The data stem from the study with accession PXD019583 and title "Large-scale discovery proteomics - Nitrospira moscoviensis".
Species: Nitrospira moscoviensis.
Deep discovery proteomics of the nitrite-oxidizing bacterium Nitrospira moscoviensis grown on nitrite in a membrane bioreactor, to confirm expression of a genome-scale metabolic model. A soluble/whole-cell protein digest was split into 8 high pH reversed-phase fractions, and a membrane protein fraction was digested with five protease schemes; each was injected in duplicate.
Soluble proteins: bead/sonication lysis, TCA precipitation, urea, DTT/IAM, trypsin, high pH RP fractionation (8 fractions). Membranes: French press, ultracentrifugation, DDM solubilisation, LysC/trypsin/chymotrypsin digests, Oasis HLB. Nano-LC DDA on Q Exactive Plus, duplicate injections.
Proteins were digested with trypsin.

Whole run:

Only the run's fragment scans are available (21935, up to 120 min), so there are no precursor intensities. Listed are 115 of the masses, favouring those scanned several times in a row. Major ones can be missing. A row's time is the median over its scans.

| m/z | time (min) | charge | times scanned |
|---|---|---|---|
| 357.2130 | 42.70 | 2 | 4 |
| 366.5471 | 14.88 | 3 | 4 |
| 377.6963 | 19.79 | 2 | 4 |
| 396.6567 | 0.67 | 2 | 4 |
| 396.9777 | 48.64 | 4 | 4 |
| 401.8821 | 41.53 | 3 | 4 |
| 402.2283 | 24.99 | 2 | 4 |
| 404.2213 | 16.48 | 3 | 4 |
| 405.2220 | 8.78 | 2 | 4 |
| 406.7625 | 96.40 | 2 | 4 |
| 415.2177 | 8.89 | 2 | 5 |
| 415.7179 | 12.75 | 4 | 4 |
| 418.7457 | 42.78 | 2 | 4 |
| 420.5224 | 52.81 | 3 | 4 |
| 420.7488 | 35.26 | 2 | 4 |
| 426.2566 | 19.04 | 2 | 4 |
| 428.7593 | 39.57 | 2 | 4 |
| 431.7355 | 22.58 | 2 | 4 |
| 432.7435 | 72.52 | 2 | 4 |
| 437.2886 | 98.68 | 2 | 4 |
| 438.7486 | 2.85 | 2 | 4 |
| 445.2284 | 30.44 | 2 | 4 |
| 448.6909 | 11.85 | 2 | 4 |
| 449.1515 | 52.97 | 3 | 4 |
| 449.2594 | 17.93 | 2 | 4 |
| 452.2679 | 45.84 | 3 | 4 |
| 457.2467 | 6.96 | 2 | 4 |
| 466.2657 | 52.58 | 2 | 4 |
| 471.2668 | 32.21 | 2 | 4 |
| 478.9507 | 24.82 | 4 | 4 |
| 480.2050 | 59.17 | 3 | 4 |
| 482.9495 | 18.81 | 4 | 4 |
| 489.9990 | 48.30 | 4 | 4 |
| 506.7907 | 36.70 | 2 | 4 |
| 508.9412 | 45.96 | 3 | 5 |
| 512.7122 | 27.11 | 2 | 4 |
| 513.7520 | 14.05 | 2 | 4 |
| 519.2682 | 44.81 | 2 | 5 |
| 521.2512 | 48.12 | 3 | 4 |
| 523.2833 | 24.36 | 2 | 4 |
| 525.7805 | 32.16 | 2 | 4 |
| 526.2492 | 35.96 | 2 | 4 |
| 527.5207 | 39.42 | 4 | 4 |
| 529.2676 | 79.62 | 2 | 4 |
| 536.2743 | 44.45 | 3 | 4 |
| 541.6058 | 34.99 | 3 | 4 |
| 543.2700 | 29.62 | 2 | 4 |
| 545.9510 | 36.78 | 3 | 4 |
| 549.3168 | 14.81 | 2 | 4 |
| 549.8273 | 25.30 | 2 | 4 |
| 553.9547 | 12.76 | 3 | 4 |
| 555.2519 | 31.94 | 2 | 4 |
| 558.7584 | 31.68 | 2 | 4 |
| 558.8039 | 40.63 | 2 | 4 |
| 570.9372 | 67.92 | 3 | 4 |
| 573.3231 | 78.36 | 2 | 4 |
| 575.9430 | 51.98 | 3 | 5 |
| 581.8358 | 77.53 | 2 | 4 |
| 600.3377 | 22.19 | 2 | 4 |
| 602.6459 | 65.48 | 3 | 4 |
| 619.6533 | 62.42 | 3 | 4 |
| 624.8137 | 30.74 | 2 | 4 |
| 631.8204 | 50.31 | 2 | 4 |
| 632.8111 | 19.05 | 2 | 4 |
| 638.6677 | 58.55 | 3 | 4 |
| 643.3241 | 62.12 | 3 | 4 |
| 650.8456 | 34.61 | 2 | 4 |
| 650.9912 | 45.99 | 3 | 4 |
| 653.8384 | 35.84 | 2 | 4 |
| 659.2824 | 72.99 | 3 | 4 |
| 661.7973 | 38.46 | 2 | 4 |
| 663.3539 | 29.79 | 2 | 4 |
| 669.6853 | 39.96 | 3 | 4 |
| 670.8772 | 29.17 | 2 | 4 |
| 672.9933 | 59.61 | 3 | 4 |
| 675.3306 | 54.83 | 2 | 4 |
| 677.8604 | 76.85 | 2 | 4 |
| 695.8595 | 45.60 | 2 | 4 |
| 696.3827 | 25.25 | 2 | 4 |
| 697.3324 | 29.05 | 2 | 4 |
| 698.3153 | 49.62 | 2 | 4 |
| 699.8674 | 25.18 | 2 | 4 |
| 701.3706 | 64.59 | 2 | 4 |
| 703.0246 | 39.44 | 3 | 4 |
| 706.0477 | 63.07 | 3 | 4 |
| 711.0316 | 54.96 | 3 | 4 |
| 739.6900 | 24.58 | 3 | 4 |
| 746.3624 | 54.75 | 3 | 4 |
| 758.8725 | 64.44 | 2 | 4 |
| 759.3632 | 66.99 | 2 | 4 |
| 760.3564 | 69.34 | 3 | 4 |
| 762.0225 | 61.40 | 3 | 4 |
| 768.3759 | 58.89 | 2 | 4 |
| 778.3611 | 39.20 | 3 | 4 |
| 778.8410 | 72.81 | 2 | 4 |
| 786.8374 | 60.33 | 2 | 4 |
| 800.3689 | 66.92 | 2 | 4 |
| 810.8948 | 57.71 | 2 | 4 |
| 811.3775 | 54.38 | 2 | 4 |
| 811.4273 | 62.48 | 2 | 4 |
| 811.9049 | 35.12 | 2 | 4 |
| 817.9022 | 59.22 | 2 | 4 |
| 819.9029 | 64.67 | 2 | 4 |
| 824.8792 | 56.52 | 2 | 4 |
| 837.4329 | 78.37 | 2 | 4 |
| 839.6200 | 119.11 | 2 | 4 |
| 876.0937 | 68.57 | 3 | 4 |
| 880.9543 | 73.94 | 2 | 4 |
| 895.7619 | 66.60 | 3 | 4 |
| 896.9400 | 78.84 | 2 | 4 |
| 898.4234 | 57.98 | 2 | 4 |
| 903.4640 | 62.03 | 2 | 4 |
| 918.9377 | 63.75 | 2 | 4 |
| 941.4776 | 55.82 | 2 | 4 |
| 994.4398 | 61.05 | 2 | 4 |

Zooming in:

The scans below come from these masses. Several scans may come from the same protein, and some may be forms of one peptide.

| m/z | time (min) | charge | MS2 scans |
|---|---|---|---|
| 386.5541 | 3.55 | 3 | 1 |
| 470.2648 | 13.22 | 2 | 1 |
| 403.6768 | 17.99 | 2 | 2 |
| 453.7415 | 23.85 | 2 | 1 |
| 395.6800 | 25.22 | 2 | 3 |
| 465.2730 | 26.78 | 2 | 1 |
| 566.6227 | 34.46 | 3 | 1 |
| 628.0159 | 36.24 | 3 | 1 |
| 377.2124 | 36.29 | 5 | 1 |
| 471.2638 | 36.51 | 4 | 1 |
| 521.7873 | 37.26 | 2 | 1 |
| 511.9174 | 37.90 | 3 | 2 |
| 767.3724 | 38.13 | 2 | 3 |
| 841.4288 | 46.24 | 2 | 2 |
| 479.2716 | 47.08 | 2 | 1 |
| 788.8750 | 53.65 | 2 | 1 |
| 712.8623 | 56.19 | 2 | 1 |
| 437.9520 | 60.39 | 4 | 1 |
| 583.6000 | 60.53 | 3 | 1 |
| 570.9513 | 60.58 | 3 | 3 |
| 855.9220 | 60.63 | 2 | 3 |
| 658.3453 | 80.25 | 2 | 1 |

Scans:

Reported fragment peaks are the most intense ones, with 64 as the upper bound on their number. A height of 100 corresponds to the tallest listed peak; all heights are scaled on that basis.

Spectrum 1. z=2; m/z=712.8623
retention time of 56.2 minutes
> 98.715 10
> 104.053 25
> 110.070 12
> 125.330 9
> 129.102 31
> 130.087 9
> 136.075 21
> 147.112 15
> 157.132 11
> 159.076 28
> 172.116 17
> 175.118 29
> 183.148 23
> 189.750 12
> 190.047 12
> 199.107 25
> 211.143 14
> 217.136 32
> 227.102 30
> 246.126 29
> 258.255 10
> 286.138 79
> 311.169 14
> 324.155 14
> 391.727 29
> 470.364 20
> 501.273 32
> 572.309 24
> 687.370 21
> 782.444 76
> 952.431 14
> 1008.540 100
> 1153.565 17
Interpretation: GDLMPEPLAPSAAR, 0.90
Protein: Pyruvate carboxylase subunit B (pycB, A0A0K2G978)
Labelled peaks: imm. M (104.05), internal-SA (159.08), y1 (175.12), internal-PL-CO (183.15), internal-PE-CO (199.11), internal-PL (211.14), internal-PE (227.10), b3 (286.14), internal-PEP (324.16), y8^2+ (391.73), y5 (501.27), y6 (572.31), y8 (782.44), y10 (1008.54)

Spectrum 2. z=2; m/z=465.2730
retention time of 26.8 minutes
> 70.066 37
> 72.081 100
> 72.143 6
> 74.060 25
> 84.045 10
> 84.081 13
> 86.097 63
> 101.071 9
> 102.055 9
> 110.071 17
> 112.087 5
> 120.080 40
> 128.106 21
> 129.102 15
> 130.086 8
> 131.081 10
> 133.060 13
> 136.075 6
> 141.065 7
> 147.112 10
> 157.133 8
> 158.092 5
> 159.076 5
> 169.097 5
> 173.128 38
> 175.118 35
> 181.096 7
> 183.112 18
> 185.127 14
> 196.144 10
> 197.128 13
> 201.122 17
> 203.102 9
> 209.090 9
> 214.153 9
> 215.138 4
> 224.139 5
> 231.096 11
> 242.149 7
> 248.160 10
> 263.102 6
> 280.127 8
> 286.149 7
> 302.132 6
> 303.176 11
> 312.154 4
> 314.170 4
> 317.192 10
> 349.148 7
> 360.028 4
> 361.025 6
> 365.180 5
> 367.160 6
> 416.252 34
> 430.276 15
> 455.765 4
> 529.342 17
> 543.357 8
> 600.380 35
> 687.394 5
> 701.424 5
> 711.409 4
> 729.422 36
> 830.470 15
Interpretation: VTEALIQR, 0.99
Protein: TnsA endonuclease (NITMOv2_0120, A0A0K2G6K3)
Labelled peaks: imm. V (72.08), imm. T (74.06), imm. E-H2O (84.05), imm. L/I (86.10), imm. Q (101.07), imm. E (102.06), imm. R-NH3 (112.09), internal-AL-CO (157.13), y1-NH3 (158.09), a2 (173.13), y1 (175.12), b2-H2O (183.11), internal-AL (185.13), b2 (201.12), internal-TE-CO (203.10), internal-IQ-CO (214.15), internal-TE (231.10), internal-IQ (242.15), y2-NH3 (286.15), internal-TEA (302.13), y2 (303.18), b3-H2O (312.15), internal-EAL (314.17), y4 (529.34), y5 (600.38), y6-H2O (711.41), y6 (729.42), y7 (830.47)

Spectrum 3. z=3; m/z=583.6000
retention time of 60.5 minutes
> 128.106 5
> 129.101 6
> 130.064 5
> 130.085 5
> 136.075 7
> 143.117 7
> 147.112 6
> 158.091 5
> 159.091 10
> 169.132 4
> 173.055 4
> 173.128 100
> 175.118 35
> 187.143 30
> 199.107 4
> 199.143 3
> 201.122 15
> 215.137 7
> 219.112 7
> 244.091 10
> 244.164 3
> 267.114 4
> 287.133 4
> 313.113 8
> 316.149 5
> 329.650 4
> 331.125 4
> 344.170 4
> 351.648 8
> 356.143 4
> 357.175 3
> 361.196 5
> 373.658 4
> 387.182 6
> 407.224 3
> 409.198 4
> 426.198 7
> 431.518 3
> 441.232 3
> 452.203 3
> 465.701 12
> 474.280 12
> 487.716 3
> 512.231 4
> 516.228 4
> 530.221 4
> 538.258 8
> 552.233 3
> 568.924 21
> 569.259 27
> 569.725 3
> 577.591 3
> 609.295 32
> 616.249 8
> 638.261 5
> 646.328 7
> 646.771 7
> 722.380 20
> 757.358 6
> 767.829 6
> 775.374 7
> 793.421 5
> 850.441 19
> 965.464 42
Interpretation: TLLEHNVEEGDIWR with a calcium ion in place of two protons (+37.947 Da) (unlocalised), 0.90
Protein: Isocitrate dehydrogenase [NADP] (idh, A0A0K2G8E9)
Labelled peaks: y1-NH3 (158.09), imm. W (159.09), y1 (175.12), a2 (187.14), b2 (215.14), y2-NH3 (344.17), y2 (361.20), y3 (474.28), b8^2+ (487.72), b9^2+ (552.23), y9-NH3^2+ (569.73), precursor-H2O^3+ (577.59), b11^2+ (638.26), y5 (646.33), y10^2+ (646.77), y6-H2O (757.36), y12^2+ (767.83), y6 (775.37)

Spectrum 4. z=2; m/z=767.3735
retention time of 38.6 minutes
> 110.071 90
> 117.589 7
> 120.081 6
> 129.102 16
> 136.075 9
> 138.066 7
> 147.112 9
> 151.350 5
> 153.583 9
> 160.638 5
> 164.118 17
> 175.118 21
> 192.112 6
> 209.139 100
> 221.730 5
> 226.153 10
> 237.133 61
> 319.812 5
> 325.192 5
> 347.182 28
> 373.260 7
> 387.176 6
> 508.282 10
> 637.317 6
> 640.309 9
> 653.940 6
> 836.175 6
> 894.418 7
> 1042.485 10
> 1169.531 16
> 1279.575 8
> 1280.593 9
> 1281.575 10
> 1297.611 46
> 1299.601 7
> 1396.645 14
Interpretation: HVQQFQEEGYLR, 0.90
Protein: Isocitrate dehydrogenase [NADP] (idh, A0A0K2G8E9)
Labelled peaks: imm. H (110.07), imm. F (120.08), imm. Y (136.08), y1 (175.12), a2 (209.14), b2 (237.13), b3-H2O (347.18), y4 (508.28), y5 (637.32), b5 (640.31), y7 (894.42), y9 (1169.53), y10-H2O (1279.58), y10-NH3 (1280.59), y10 (1297.61)

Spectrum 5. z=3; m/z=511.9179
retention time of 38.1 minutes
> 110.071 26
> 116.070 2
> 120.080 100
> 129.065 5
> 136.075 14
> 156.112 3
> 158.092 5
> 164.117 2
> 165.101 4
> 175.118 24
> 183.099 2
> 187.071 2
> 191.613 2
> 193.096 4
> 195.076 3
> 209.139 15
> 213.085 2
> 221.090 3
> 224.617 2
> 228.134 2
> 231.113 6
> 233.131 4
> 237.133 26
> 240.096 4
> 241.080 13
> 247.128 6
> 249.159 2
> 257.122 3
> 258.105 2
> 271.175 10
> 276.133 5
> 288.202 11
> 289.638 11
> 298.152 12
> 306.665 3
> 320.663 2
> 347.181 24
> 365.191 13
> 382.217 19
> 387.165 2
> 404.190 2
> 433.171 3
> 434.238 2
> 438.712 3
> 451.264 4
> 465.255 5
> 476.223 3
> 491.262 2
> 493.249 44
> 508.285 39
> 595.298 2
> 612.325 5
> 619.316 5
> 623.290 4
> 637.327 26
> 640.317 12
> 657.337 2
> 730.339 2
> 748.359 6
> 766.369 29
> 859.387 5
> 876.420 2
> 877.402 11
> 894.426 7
Same neutral mass as scan 4, at another charge and at about the same time. The peaks in common include scan 4's b2, b5, y1, y4, y5 and y7.
Interpretation: HVQQFQEEGYLR, 0.99
Protein: Isocitrate dehydrogenase [NADP] (idh, A0A0K2G8E9)
Labelled peaks: imm. H (110.07), imm. F (120.08), imm. Y (136.08), y1-NH3 (158.09), y1 (175.12), b3^2+ (183.10), internal-EG (187.07), internal-GY-CO (193.10), a2 (209.14), internal-GY (221.09), internal-VQ (228.13), b2 (237.13), internal-QE-H2O (240.10), b4^2+ (247.13), internal-QQ (257.12), internal-QE (258.11), y2-NH3 (271.18), internal-QF (276.13), y2 (288.20), b5^2+ (320.66), b3-H2O (347.18), b3 (365.19), internal-QQF (404.19), y3-NH3 (434.24), y7-H2O^2+ (438.71), y3 (451.26), a4 (465.26), b4-NH3 (476.22), y4-NH3 (491.26), b4 (493.25), y4 (508.29), a5 (612.33), y5-H2O (619.32), b5-NH3 (623.29), y5 (637.33), b5 (640.32), y6-H2O (748.36), y6 (766.37), y7-H2O (876.42), y7-NH3 (877.40), y7 (894.43)

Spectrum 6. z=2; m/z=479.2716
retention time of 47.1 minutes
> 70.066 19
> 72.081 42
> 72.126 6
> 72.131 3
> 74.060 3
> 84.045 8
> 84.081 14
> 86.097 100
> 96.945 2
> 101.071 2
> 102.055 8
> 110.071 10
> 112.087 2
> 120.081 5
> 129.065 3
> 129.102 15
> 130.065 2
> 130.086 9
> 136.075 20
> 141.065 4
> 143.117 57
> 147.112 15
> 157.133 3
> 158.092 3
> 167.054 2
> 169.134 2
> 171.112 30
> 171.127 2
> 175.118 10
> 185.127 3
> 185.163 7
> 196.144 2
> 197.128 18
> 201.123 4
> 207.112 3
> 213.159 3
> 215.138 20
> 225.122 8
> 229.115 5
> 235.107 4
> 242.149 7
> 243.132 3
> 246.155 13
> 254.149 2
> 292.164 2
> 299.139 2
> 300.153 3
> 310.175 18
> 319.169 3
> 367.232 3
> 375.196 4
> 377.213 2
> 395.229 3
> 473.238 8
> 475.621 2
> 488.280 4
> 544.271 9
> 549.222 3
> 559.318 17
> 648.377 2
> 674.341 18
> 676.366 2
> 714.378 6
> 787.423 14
Interpretation: AVLDALEAR, 0.99
Protein: MoaD/ThiS family protein (NITMOv2_0446, A0A0K2G8F9)
Labelled peaks: imm. V (72.08), imm. E-H2O (84.05), imm. L/I (86.10), imm. E (102.06), imm. R-NH3 (112.09), a2 (143.12), internal-AL-CO (157.13), y1-NH3 (158.09), b2 (171.11), y1 (175.12), internal-AL (185.13), internal-VL-CO (185.16), internal-LD-CO (201.12), internal-VL (213.16), internal-LD (229.12), y2 (246.16), y3 (375.20), y4 (488.28), y5 (559.32), y6 (674.34), y7 (787.42)
Apparently also in the isolation window: ELGLAYYK [z=2] - y1 (147.11), b2 (243.13), b3 (300.15), y2 (310.18), y3 (473.24), y4 (544.27), y6 (714.38)

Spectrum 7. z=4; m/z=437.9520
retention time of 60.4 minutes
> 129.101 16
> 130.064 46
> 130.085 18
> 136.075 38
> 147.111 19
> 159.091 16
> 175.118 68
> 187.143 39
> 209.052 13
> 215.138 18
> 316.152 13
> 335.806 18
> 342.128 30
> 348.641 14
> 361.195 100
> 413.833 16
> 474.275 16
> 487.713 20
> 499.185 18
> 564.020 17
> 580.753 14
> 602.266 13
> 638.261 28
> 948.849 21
Interpretation: TLLEHNVEEGDIWR with a calcium ion in place of two protons (+37.947 Da); the site is not settled, 0.40
Protein: Isocitrate dehydrogenase [NADP] (idh, A0A0K2G8E9), if the peptide is right
Labelled peaks: imm. W (159.09), y1 (175.12), a2 (187.14), b2 (215.14), y2 (361.20), y3 (474.28), b8^2+ (487.71), b10^2+ (580.75), b11^2+ (638.26)

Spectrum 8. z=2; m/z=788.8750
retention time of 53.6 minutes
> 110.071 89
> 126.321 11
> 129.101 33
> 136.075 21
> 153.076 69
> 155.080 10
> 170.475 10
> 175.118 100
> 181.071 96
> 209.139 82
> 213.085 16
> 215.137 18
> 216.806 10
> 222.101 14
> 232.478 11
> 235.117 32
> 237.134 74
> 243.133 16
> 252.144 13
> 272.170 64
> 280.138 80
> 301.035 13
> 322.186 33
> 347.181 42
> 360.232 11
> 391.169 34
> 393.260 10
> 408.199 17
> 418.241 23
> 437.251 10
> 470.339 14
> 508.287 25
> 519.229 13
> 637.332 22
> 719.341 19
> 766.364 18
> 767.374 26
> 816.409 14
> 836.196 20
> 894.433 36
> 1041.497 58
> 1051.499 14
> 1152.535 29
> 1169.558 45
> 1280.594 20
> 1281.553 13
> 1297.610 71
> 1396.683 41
Compared with scan 4, the neutral mass is about 43.00 Da heavier. Shared peaks include scan 4's y1, y4, y5, y7 and y10. Shifted by that mass: that scan's b2 to 280.14.
Interpretation: [+43.0058]-HVQQFQEEGYLR, 0.90
Protein: Isocitrate dehydrogenase [NADP] (idh, A0A0K2G8E9)
Labelled peaks: imm. H (110.07), imm. Y (136.08), a1 (153.08), y1 (175.12), b1 (181.07), a2 (252.14), b2 (280.14), b3-NH3 (391.17), b3 (408.20), y4 (508.29), b4-NH3 (519.23), y5 (637.33), y6 (766.36), y7 (894.43), y8 (1041.50), y9-NH3 (1152.54), y9 (1169.56), y10-NH3 (1280.59), y10 (1297.61), y11 (1396.68)

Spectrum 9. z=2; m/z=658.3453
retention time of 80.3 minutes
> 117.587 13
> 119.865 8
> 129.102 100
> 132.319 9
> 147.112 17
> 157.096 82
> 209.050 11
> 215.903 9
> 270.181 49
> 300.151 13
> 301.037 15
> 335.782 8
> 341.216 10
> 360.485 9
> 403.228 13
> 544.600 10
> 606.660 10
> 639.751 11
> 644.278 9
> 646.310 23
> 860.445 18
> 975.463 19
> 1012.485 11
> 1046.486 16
Interpretation: [+43.0058]-ILADTLDQANAK, 0.90
Protein: Isocitrate dehydrogenase [NADP] (idh, A0A0K2G8E9)
Labelled peaks: a1 (129.10), y1 (147.11), b1 (157.10), b2 (270.18), internal-LAD (300.15), b3 (341.22), y4 (403.23), y6 (646.31), y8 (860.45), y9 (975.46)

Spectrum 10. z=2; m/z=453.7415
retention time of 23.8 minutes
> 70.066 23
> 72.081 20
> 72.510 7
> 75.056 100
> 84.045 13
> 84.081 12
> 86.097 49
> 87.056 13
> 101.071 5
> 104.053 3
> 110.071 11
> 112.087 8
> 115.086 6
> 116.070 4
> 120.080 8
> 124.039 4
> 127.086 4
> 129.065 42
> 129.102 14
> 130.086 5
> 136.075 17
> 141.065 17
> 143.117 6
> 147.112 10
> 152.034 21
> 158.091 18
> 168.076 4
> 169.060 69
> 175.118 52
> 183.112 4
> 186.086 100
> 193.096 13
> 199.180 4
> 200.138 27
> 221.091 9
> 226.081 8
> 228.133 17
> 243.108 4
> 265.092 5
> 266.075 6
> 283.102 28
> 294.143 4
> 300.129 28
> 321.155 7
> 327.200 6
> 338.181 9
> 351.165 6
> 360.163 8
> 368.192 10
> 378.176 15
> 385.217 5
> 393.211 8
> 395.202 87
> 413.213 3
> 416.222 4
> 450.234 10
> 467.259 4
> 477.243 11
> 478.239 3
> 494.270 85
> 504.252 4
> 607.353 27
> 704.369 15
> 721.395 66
Interpretation: GQNLVGYR, 0.99
Protein: Pyruvate carboxylase subunit B (pycB, A0A0K2G978)
Labelled peaks: imm. V (72.08), imm. Q-NH3 (84.05), imm. L/I (86.10), imm. N (87.06), imm. Q (101.07), imm. R-NH3 (112.09), imm. Y (136.08), a2 (158.09), b2-H2O (168.08), b2-NH3 (169.06), y1 (175.12), b2 (186.09), internal-GY-CO (193.10), internal-NL-CO (200.14), internal-GY (221.09), internal-NL (228.13), internal-QN (243.11), b3-NH3 (283.10), b3 (300.13), y2-NH3 (321.16), internal-NLV (327.20), y2 (338.18), y3-NH3 (378.18), a4 (385.22), y3 (395.20), b4 (413.21), y4-NH3 (477.24), y4 (494.27), y5 (607.35), y6-NH3 (704.37), y6 (721.40)

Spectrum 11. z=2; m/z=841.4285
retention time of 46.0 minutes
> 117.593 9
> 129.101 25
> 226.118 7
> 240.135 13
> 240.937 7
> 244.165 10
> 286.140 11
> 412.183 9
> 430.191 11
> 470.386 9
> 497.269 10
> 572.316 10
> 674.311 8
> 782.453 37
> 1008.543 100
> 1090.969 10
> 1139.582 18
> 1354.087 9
Compared with scan 1, the neutral mass is about 257.13 Da heavier. The peaks in common include that scan's y6, y8 and y10.
Interpretation: EKGDLMPEPLAPSAAR, 0.90
Protein: Pyruvate carboxylase subunit B (pycB, A0A0K2G978)
Labelled peaks: b2-H2O (240.14), internal-GDL (286.14), b4-H2O (412.18), b4 (430.19), y6 (572.32), b6 (674.31), y8 (782.45), y10 (1008.54), y11 (1139.58)

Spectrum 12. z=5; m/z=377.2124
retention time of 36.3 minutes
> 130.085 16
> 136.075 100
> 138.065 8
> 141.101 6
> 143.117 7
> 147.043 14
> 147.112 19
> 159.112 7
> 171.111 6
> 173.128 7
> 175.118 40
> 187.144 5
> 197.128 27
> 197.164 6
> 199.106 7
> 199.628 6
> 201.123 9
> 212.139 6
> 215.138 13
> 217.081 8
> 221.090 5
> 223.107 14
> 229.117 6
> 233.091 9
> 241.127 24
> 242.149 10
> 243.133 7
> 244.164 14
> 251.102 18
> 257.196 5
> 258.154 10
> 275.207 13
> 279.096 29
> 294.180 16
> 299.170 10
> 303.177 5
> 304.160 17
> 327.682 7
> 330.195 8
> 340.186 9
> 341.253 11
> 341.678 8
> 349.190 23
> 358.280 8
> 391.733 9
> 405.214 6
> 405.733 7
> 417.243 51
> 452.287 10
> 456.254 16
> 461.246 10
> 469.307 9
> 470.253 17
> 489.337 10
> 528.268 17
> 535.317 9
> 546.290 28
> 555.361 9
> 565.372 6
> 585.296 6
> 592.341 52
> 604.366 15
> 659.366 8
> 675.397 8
Interpretation: TRPADRLEPELDTIKK, 0.99
Protein: Pyruvate carboxylase subunit B (pycB, A0A0K2G978)
Labelled peaks: y1-NH3 (130.09), y1 (147.11), b2-NH3 (241.13), y2-H2O (257.20), b2 (258.15), y2 (275.21), b6-H2O^2+ (340.19), b6^2+ (349.19), b7^2+ (405.73), b8-H2O^2+ (461.25), b8^2+ (470.25), y4 (489.34), y5 (604.37)

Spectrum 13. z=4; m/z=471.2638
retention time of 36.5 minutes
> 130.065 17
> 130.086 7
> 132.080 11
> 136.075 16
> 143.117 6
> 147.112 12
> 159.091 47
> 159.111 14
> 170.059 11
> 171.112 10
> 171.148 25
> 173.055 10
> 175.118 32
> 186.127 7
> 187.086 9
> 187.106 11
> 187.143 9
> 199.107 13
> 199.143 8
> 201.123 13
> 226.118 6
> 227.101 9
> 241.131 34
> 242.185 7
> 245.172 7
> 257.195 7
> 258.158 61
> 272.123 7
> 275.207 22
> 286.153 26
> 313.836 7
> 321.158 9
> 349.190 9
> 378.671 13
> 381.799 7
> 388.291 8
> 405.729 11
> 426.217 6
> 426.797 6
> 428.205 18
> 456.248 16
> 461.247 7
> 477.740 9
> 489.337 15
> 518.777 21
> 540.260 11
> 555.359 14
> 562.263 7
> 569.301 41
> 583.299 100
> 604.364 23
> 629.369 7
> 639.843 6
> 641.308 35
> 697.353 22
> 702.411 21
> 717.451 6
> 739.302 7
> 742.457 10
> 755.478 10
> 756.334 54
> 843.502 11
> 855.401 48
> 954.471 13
The same neutral mass as scan 12, in a different charge state and at about the same time. Recurring here: scan 12's b2, b6^2+, b7^2+, y1, y2, y4 and y5.
Interpretation: TRPADRLEPELDTIKK, 0.99
Protein: Pyruvate carboxylase subunit B (pycB, A0A0K2G978)
Labelled peaks: y1-NH3 (130.09), y1 (147.11), b2-NH3 (241.13), y4^2+ (245.17), y2-H2O (257.20), b2 (258.16), y2 (275.21), b8^3+ (313.84), b6^2+ (349.19), y3 (388.29), b7^2+ (405.73), b8-H2O^2+ (461.25), y4 (489.34), b9^2+ (518.78), b10^2+ (583.30), y5 (604.36), b11^2+ (639.84), b12^2+ (697.35), y6 (717.45)
Apparently also in the isolation window: GDVWVVDTNNHR [z=3] - b2 (173.06), y1 (175.12), b3 (272.12), y3 (426.22), y4 (540.26), y5 (641.31), y6 (756.33), y7 (855.40), y8 (954.47)

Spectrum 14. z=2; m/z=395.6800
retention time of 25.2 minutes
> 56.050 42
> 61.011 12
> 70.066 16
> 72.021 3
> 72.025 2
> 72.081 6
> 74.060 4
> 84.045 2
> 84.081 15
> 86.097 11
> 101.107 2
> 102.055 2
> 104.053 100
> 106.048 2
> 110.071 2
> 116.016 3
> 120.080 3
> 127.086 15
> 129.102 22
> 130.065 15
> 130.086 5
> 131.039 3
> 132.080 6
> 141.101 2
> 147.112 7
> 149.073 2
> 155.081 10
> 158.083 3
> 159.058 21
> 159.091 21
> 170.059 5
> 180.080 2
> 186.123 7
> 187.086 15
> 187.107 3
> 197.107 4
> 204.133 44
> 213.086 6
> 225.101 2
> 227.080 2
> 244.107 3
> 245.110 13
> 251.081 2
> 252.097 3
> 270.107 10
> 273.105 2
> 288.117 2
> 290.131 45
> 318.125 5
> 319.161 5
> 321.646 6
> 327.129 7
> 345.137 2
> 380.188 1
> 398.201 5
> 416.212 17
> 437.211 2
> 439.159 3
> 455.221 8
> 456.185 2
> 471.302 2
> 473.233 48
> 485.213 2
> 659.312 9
Interpretation: MWGPDGK, 0.99
Protein: Isocitrate dehydrogenase [NADP] (idh, A0A0K2G8E9)
Labelled peaks: imm. P (70.07), imm. K-NH3 (84.08), imm. K (101.11), imm. M (104.05), internal-GP-CO (127.09), y1-H2O (129.10), y1-NH3 (130.09), y1 (147.11), internal-GP (155.08), imm. W (159.09), y2-H2O (186.12), y2-NH3 (187.11), y2 (204.13), internal-PD (213.09), internal-WG (244.11), internal-GPD (270.11), a2 (290.13), b2 (318.13), y3 (319.16), y6-NH3^2+ (321.65), internal-GPDG (327.13), y4-H2O (398.20), y4 (416.21), y5-H2O (455.22), internal-WGPD (456.19), y5 (473.23), y6 (659.31)

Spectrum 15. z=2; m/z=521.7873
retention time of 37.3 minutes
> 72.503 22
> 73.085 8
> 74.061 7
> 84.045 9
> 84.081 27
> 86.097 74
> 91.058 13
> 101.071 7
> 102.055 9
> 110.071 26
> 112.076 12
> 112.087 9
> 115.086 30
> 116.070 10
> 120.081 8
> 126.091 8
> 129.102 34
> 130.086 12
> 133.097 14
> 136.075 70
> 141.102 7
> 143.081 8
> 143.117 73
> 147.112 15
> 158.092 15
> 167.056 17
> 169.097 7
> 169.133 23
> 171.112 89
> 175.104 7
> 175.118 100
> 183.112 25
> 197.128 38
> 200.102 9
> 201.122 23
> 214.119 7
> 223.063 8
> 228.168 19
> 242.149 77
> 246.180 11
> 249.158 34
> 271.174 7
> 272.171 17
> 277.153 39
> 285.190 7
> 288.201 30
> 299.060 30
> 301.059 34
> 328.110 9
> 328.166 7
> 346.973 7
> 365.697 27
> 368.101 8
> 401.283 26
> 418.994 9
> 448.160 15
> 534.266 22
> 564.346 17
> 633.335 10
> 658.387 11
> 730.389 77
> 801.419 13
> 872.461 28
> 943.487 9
Interpretation: VAAAPVMLDR, 0.98
Protein: Arginine biosynthesis bifunctional protein ArgJ (argJ, A0A0K2GBD1)
Labelled peaks: imm. L/I (86.10), imm. R-NH3 (112.09), internal-AA-CO (115.09), internal-AP-CO (141.10), internal-AA (143.08), a2 (143.12), y1-NH3 (158.09), internal-AP (169.10), internal-PV-CO (169.13), b2 (171.11), y1 (175.12), internal-PV (197.13), internal-AAA (214.12), b3 (242.15), internal-PVM (328.17), y6^2+ (365.70), y4 (534.27), y5 (633.34), y6 (730.39), y7 (801.42), y8 (872.46), y9 (943.49)

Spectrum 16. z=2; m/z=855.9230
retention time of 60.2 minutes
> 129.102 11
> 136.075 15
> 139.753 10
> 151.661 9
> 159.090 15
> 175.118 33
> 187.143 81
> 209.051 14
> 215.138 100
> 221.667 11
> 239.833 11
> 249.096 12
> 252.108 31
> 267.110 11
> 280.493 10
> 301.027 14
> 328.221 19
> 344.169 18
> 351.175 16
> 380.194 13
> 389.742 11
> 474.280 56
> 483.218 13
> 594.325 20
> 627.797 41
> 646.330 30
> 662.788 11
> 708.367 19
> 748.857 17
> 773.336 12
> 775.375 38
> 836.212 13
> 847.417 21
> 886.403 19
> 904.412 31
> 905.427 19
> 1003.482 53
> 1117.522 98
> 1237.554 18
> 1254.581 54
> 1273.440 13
Against scan 3, the neutral mass is about 37.95 Da lighter. Shared peaks include that scan's b2, y1, y3, y5 and y6. Shifted by that mass, divided by the ion's charge: that scan's y10^2+ to 627.80, y12^2+ to 748.86.
Interpretation: TLLEHNVEEGDIWR, 0.99
Protein: Isocitrate dehydrogenase [NADP] (idh, A0A0K2G8E9)
Labelled peaks: imm. W (159.09), y1 (175.12), a2 (187.14), b2 (215.14), internal-EH-H2O (249.10), internal-HN (252.11), internal-EH (267.11), b3 (328.22), y2-NH3 (344.17), internal-HNV (351.18), internal-LEH (380.19), y3 (474.28), b5 (594.33), y10^2+ (627.80), y5 (646.33), b6 (708.37), y12^2+ (748.86), y6 (775.38), precursor-NH3^2+ (847.42), y7-H2O (886.40), y7 (904.41), y8 (1003.48), y9 (1117.52), b11 (1237.55), y10 (1254.58)

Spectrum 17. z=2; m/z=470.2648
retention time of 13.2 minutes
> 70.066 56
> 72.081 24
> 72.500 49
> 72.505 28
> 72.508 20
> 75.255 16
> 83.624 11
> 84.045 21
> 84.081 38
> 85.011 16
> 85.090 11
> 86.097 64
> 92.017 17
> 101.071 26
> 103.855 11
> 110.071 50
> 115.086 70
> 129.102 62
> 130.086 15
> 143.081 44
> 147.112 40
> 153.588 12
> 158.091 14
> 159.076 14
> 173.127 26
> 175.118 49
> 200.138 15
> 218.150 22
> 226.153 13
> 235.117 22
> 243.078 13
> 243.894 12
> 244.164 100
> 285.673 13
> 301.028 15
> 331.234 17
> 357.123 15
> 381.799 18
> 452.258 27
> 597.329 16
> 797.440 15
Interpretation: AASLEHLAK, 0.99
Protein: Isocitrate dehydrogenase [NADP] (idh, A0A0K2G8E9)
Labelled peaks: imm. E-H2O (84.05), imm. K-NH3 (84.08), imm. L/I (86.10), imm. H (110.07), a2 (115.09), y1-H2O (129.10), y1-NH3 (130.09), b2 (143.08), y1 (147.11), y2-H2O (200.14), y2 (218.15), y3 (331.23), y5 (597.33), y7 (797.44)

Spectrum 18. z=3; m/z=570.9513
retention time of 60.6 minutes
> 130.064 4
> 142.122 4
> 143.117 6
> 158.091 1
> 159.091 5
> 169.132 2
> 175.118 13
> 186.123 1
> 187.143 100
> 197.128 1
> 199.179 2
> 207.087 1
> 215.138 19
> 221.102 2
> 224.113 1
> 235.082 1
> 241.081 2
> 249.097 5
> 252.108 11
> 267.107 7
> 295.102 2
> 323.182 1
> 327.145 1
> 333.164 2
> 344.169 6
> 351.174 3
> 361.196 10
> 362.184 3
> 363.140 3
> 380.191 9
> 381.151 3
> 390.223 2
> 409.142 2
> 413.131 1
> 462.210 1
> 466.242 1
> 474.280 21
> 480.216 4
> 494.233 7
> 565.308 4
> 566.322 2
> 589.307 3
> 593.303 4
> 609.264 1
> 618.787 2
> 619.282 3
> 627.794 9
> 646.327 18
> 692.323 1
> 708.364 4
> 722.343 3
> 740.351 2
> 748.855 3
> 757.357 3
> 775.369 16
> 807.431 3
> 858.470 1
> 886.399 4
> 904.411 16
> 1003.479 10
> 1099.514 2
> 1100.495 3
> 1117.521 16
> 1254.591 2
Same neutral mass as scan 16, at another charge and at about the same time. Shared peaks include scan 16's y5, y6, y7, y8, y9, y10, y10^2+ and y12^2+.
Interpretation: TLLEHNVEEGDIWR, 0.99
Protein: Isocitrate dehydrogenase [NADP] (idh, A0A0K2G8E9)
Labelled peaks: y1-NH3 (158.09), imm. W (159.09), y1 (175.12), a2 (187.14), b2-H2O (197.13), b2 (215.14), internal-HN-CO (224.11), internal-EH-H2O (249.10), internal-HN (252.11), internal-EH (267.11), y2-NH3 (344.17), internal-HNV (351.17), y2 (361.20), internal-EHN-H2O (363.14), internal-LEH (380.19), internal-EHN (381.15), y3 (474.28), internal-EHNV (480.22), internal-LEHN (494.23), y4 (589.31), y10-H2O^2+ (618.79), b11^2+ (619.28), y10^2+ (627.79), y5 (646.33), b6 (708.36), y12^2+ (748.86), y6-H2O (757.36), y6 (775.37), b7 (807.43), y7-H2O (886.40), y7 (904.41), y8 (1003.48), y9-H2O (1099.51), y9-NH3 (1100.50), y9 (1117.52), y10 (1254.59)

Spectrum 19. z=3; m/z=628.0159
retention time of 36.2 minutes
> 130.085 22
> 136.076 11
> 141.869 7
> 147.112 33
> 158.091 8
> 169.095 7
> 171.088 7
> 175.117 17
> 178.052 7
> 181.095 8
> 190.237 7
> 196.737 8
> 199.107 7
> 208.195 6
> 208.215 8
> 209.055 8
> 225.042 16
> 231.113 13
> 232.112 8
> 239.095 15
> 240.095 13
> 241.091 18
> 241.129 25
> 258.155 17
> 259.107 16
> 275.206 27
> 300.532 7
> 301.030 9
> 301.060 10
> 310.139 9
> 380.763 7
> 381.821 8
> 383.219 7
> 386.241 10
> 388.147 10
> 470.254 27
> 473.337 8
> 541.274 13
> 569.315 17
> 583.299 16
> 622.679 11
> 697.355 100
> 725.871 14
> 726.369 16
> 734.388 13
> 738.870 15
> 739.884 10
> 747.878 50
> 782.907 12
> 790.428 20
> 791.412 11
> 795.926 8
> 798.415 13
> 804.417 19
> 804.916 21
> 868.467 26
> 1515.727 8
The same neutral mass as scan 13, in a different charge state and at about the same time. Recurring here: that scan's b2, b10^2+, b12^2+, y1 and y2.
Interpretation: TRPADRLEPELDTIKK, 0.99
Protein: Pyruvate carboxylase subunit B (pycB, A0A0K2G978)
Labelled peaks: y1-NH3 (130.09), y1 (147.11), internal-PA (169.10), b2-NH3 (241.13), b2 (258.16), y2 (275.21), b8^2+ (470.25), b5 (541.27), b10^2+ (583.30), b12^2+ (697.36), b13-H2O^2+ (738.87), b13^2+ (747.88), b14^2+ (804.42), b14^2+ isotope (804.92), b15^2+ (868.47)

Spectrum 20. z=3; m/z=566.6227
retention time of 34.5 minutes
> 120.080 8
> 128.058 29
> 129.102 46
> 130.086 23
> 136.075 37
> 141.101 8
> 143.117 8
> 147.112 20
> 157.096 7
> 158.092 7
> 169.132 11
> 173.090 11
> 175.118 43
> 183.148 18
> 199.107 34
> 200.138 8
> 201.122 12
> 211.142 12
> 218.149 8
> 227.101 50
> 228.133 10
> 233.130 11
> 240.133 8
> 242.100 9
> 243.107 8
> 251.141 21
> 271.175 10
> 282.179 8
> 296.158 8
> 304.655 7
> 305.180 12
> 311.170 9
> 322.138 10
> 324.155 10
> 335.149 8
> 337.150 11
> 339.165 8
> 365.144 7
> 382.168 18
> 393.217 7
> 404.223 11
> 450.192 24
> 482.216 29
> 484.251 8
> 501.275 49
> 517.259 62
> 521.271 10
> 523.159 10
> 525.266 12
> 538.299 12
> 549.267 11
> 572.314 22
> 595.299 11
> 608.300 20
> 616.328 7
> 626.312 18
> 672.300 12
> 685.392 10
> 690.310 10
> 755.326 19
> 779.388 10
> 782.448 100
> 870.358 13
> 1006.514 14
Relative to scan 11, the neutral mass is about 16.00 Da heavier. The peaks in common include that scan's y6 and y8. Moved by the same mass: scan 11's b6 to 690.31.
Interpretation: EKGDLM[+15.9949]PEPLAPSAAR, 0.90
Protein: Pyruvate carboxylase subunit B (pycB, A0A0K2G978)
Labelled peaks: y1-NH3 (158.09), y1 (175.12), b2-H2O (240.13), y5^2+ (251.14), internal-PLA (282.18), internal-PEP (324.16), b6-NH3^2+ (337.15), y4 (404.22), b8-NH3^2+ (450.19), y5-NH3 (484.25), y5 (501.28), b5-H2O (525.27), y6 (572.31), y12-NH3^2+ (626.31), b6-H2O (672.30), y7 (685.39), b6 (690.31), y8 (782.45)

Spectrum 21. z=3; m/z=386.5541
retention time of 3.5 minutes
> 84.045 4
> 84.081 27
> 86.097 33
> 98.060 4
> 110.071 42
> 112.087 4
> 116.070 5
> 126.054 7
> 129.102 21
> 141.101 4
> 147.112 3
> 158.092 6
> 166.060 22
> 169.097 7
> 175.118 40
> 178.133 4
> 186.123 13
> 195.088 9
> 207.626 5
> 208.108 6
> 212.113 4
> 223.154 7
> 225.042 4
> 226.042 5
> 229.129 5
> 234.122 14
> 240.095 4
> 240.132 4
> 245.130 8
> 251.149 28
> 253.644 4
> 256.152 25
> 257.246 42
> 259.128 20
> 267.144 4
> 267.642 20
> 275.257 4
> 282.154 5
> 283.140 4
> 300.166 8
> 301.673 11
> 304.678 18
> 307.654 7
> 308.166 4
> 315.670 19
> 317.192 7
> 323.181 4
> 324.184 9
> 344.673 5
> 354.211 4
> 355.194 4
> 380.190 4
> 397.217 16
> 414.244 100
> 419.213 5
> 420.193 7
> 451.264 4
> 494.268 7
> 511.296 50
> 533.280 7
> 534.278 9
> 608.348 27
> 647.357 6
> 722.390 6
Interpretation: IHGKNPPPAAR, 0.99
Protein: Iron-containing redox enzyme family protein (NITMOv2_2372, A0A0K2GDV4)
Labelled peaks: imm. K-NH3 (84.08), imm. L/I (86.10), imm. H (110.07), imm. R-NH3 (112.09), internal-PA-CO (141.10), y1-NH3 (158.09), internal-PA (169.10), y1 (175.12), internal-GK (186.12), internal-HG (195.09), y4^2+ (207.63), a2 (223.15), y2-NH3 (229.13), internal-PAA (240.13), b2 (251.15), y5^2+ (256.15), b5-NH3^2+ (267.14), y3-NH3 (300.17), y6^2+ (304.68), b6-NH3^2+ (315.67), y3 (317.19), internal-HGK (323.18), b6^2+ (324.18), y4-NH3 (397.22), y4 (414.24), y5-NH3 (494.27), y5 (511.30), b5-NH3 (533.28), y6 (608.35), b6 (647.36), y7 (722.39)

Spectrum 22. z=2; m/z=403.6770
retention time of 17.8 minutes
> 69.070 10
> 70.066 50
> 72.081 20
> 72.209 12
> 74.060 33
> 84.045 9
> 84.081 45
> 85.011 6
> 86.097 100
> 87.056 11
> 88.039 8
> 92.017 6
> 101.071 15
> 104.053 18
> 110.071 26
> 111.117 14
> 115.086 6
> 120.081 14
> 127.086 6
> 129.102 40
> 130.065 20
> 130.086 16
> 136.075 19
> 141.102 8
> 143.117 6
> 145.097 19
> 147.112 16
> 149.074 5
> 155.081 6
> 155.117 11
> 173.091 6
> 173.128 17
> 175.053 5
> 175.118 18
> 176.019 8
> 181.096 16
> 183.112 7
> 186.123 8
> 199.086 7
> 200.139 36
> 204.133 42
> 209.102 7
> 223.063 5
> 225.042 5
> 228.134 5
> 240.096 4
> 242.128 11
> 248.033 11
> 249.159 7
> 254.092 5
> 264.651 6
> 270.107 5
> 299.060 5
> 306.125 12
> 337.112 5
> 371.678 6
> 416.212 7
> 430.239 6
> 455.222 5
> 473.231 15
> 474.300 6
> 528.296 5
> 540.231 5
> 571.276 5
Against scan 14, the neutral mass is about 15.99 Da heavier. Recurring here: scan 14's y1, y2, y4 and y5.
Interpretation: M[+15.9949]WGPDGK, 0.99
Protein: Isocitrate dehydrogenase [NADP] (idh, A0A0K2G8E9)
Labelled peaks: imm. P (70.07), imm. K-NH3 (84.08), imm. D (88.04), imm. M (104.05), y1-H2O (129.10), y1-NH3 (130.09), y1 (147.11), y2-H2O (186.12), y2 (204.13), internal-GPD (270.11), a2 (306.13), precursor-CH4SO^2+ (371.68), y4 (416.21), y5-H2O (455.22), y5 (473.23)

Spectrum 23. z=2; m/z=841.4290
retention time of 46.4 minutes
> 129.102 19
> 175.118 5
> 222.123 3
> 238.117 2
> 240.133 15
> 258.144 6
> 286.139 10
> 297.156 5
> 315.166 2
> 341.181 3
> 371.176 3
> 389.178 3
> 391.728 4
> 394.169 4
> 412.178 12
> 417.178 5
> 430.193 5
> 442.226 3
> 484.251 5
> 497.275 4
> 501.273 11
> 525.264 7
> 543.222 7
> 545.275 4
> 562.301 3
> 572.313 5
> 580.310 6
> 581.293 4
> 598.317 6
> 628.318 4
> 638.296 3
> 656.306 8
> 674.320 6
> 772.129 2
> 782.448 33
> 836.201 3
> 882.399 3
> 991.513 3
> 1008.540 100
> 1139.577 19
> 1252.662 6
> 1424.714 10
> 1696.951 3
Same precursor as scan 11 and at about the same time. Recurring here: that scan's b4, b6, y6, y8, y10 and y11.
Interpretation: EKGDLMPEPLAPSAAR, 0.99
Protein: Pyruvate carboxylase subunit B (pycB, A0A0K2G978)
Labelled peaks: y1 (175.12), b2-H2O (240.13), b2 (258.14), internal-GDL (286.14), b3-H2O (297.16), b3 (315.17), y8^2+ (391.73), b4-H2O (412.18), internal-GDLM (417.18), b4 (430.19), y5-NH3 (484.25), y5 (501.27), b5-H2O (525.26), y6 (572.31), b6-H2O (656.31), b6 (674.32), y8 (782.45), b8-H2O (882.40), y10-NH3 (991.51), y10 (1008.54), y11 (1139.58), y12 (1252.66), y14 (1424.71)

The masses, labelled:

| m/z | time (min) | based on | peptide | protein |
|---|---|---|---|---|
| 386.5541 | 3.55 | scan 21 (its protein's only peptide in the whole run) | IHGKNPPPAAR | Iron-containing redox enzyme family protein (A0A0K2GDV4) (rests on one peptide) |
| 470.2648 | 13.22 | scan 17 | AASLEHLAK | idh |
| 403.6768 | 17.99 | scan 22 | M[+15.9949]WGPDGK | idh |
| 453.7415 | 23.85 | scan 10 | GQNLVGYR | pycB |
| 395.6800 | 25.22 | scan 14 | MWGPDGK | idh |
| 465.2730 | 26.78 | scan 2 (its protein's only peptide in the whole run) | VTEALIQR | TnsA endonuclease (A0A0K2G6K3) (rests on one peptide) |
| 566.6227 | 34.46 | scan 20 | EKGDLM[+15.9949]PEPLAPSAAR | pycB |
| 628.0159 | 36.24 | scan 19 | TRPADRLEPELDTIKK | pycB |
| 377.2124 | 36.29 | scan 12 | TRPADRLEPELDTIKK | pycB |
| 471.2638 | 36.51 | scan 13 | TRPADRLEPELDTIKK | pycB |
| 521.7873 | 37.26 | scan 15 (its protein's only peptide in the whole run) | VAAAPVMLDR | argJ (rests on one peptide) |
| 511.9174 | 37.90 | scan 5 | HVQQFQEEGYLR | idh |
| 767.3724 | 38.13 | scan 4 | HVQQFQEEGYLR | idh |
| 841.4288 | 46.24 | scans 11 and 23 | EKGDLMPEPLAPSAAR | pycB |
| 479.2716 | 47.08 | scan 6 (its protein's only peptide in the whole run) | AVLDALEAR | MoaD/ThiS family protein (A0A0K2G8F9) (rests on one peptide) |
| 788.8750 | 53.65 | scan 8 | [+43.0058]-HVQQFQEEGYLR | idh |
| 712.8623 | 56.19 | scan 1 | GDLMPEPLAPSAAR | pycB |
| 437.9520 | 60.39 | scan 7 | TLLEHNVEEGDIWR and a calcium ion in place of two protons (+37.947 Da), position not fixed by the fragments (only a guess) | idh, if the peptide is right |
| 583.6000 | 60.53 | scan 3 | TLLEHNVEEGDIWR + a calcium ion in place of two protons (+37.947 Da) (site open) | idh |
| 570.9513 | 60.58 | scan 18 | TLLEHNVEEGDIWR | idh |
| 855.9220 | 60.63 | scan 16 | TLLEHNVEEGDIWR | idh |
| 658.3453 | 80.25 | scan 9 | [+43.0058]-ILADTLDQANAK | idh |

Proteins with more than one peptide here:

- Scans 1, 10, 11, 12, 13, 19, 20 and 23: 4 peptides of Pyruvate carboxylase subunit B (pycB, A0A0K2G978). These scans cover residues 125-132, 438-453 and 483-498 of its 651 residues.
- Scans 3, 4, 5, 8, 9, 14, 16, 17, 18 and 22: 5 peptides of Isocitrate dehydrogenase [NADP] (idh, A0A0K2G8E9). These scans cover residues 364-370, 445-458, 590-601, 612-620 and 629-640 of its 743 residues. Scan 7 may belong here too.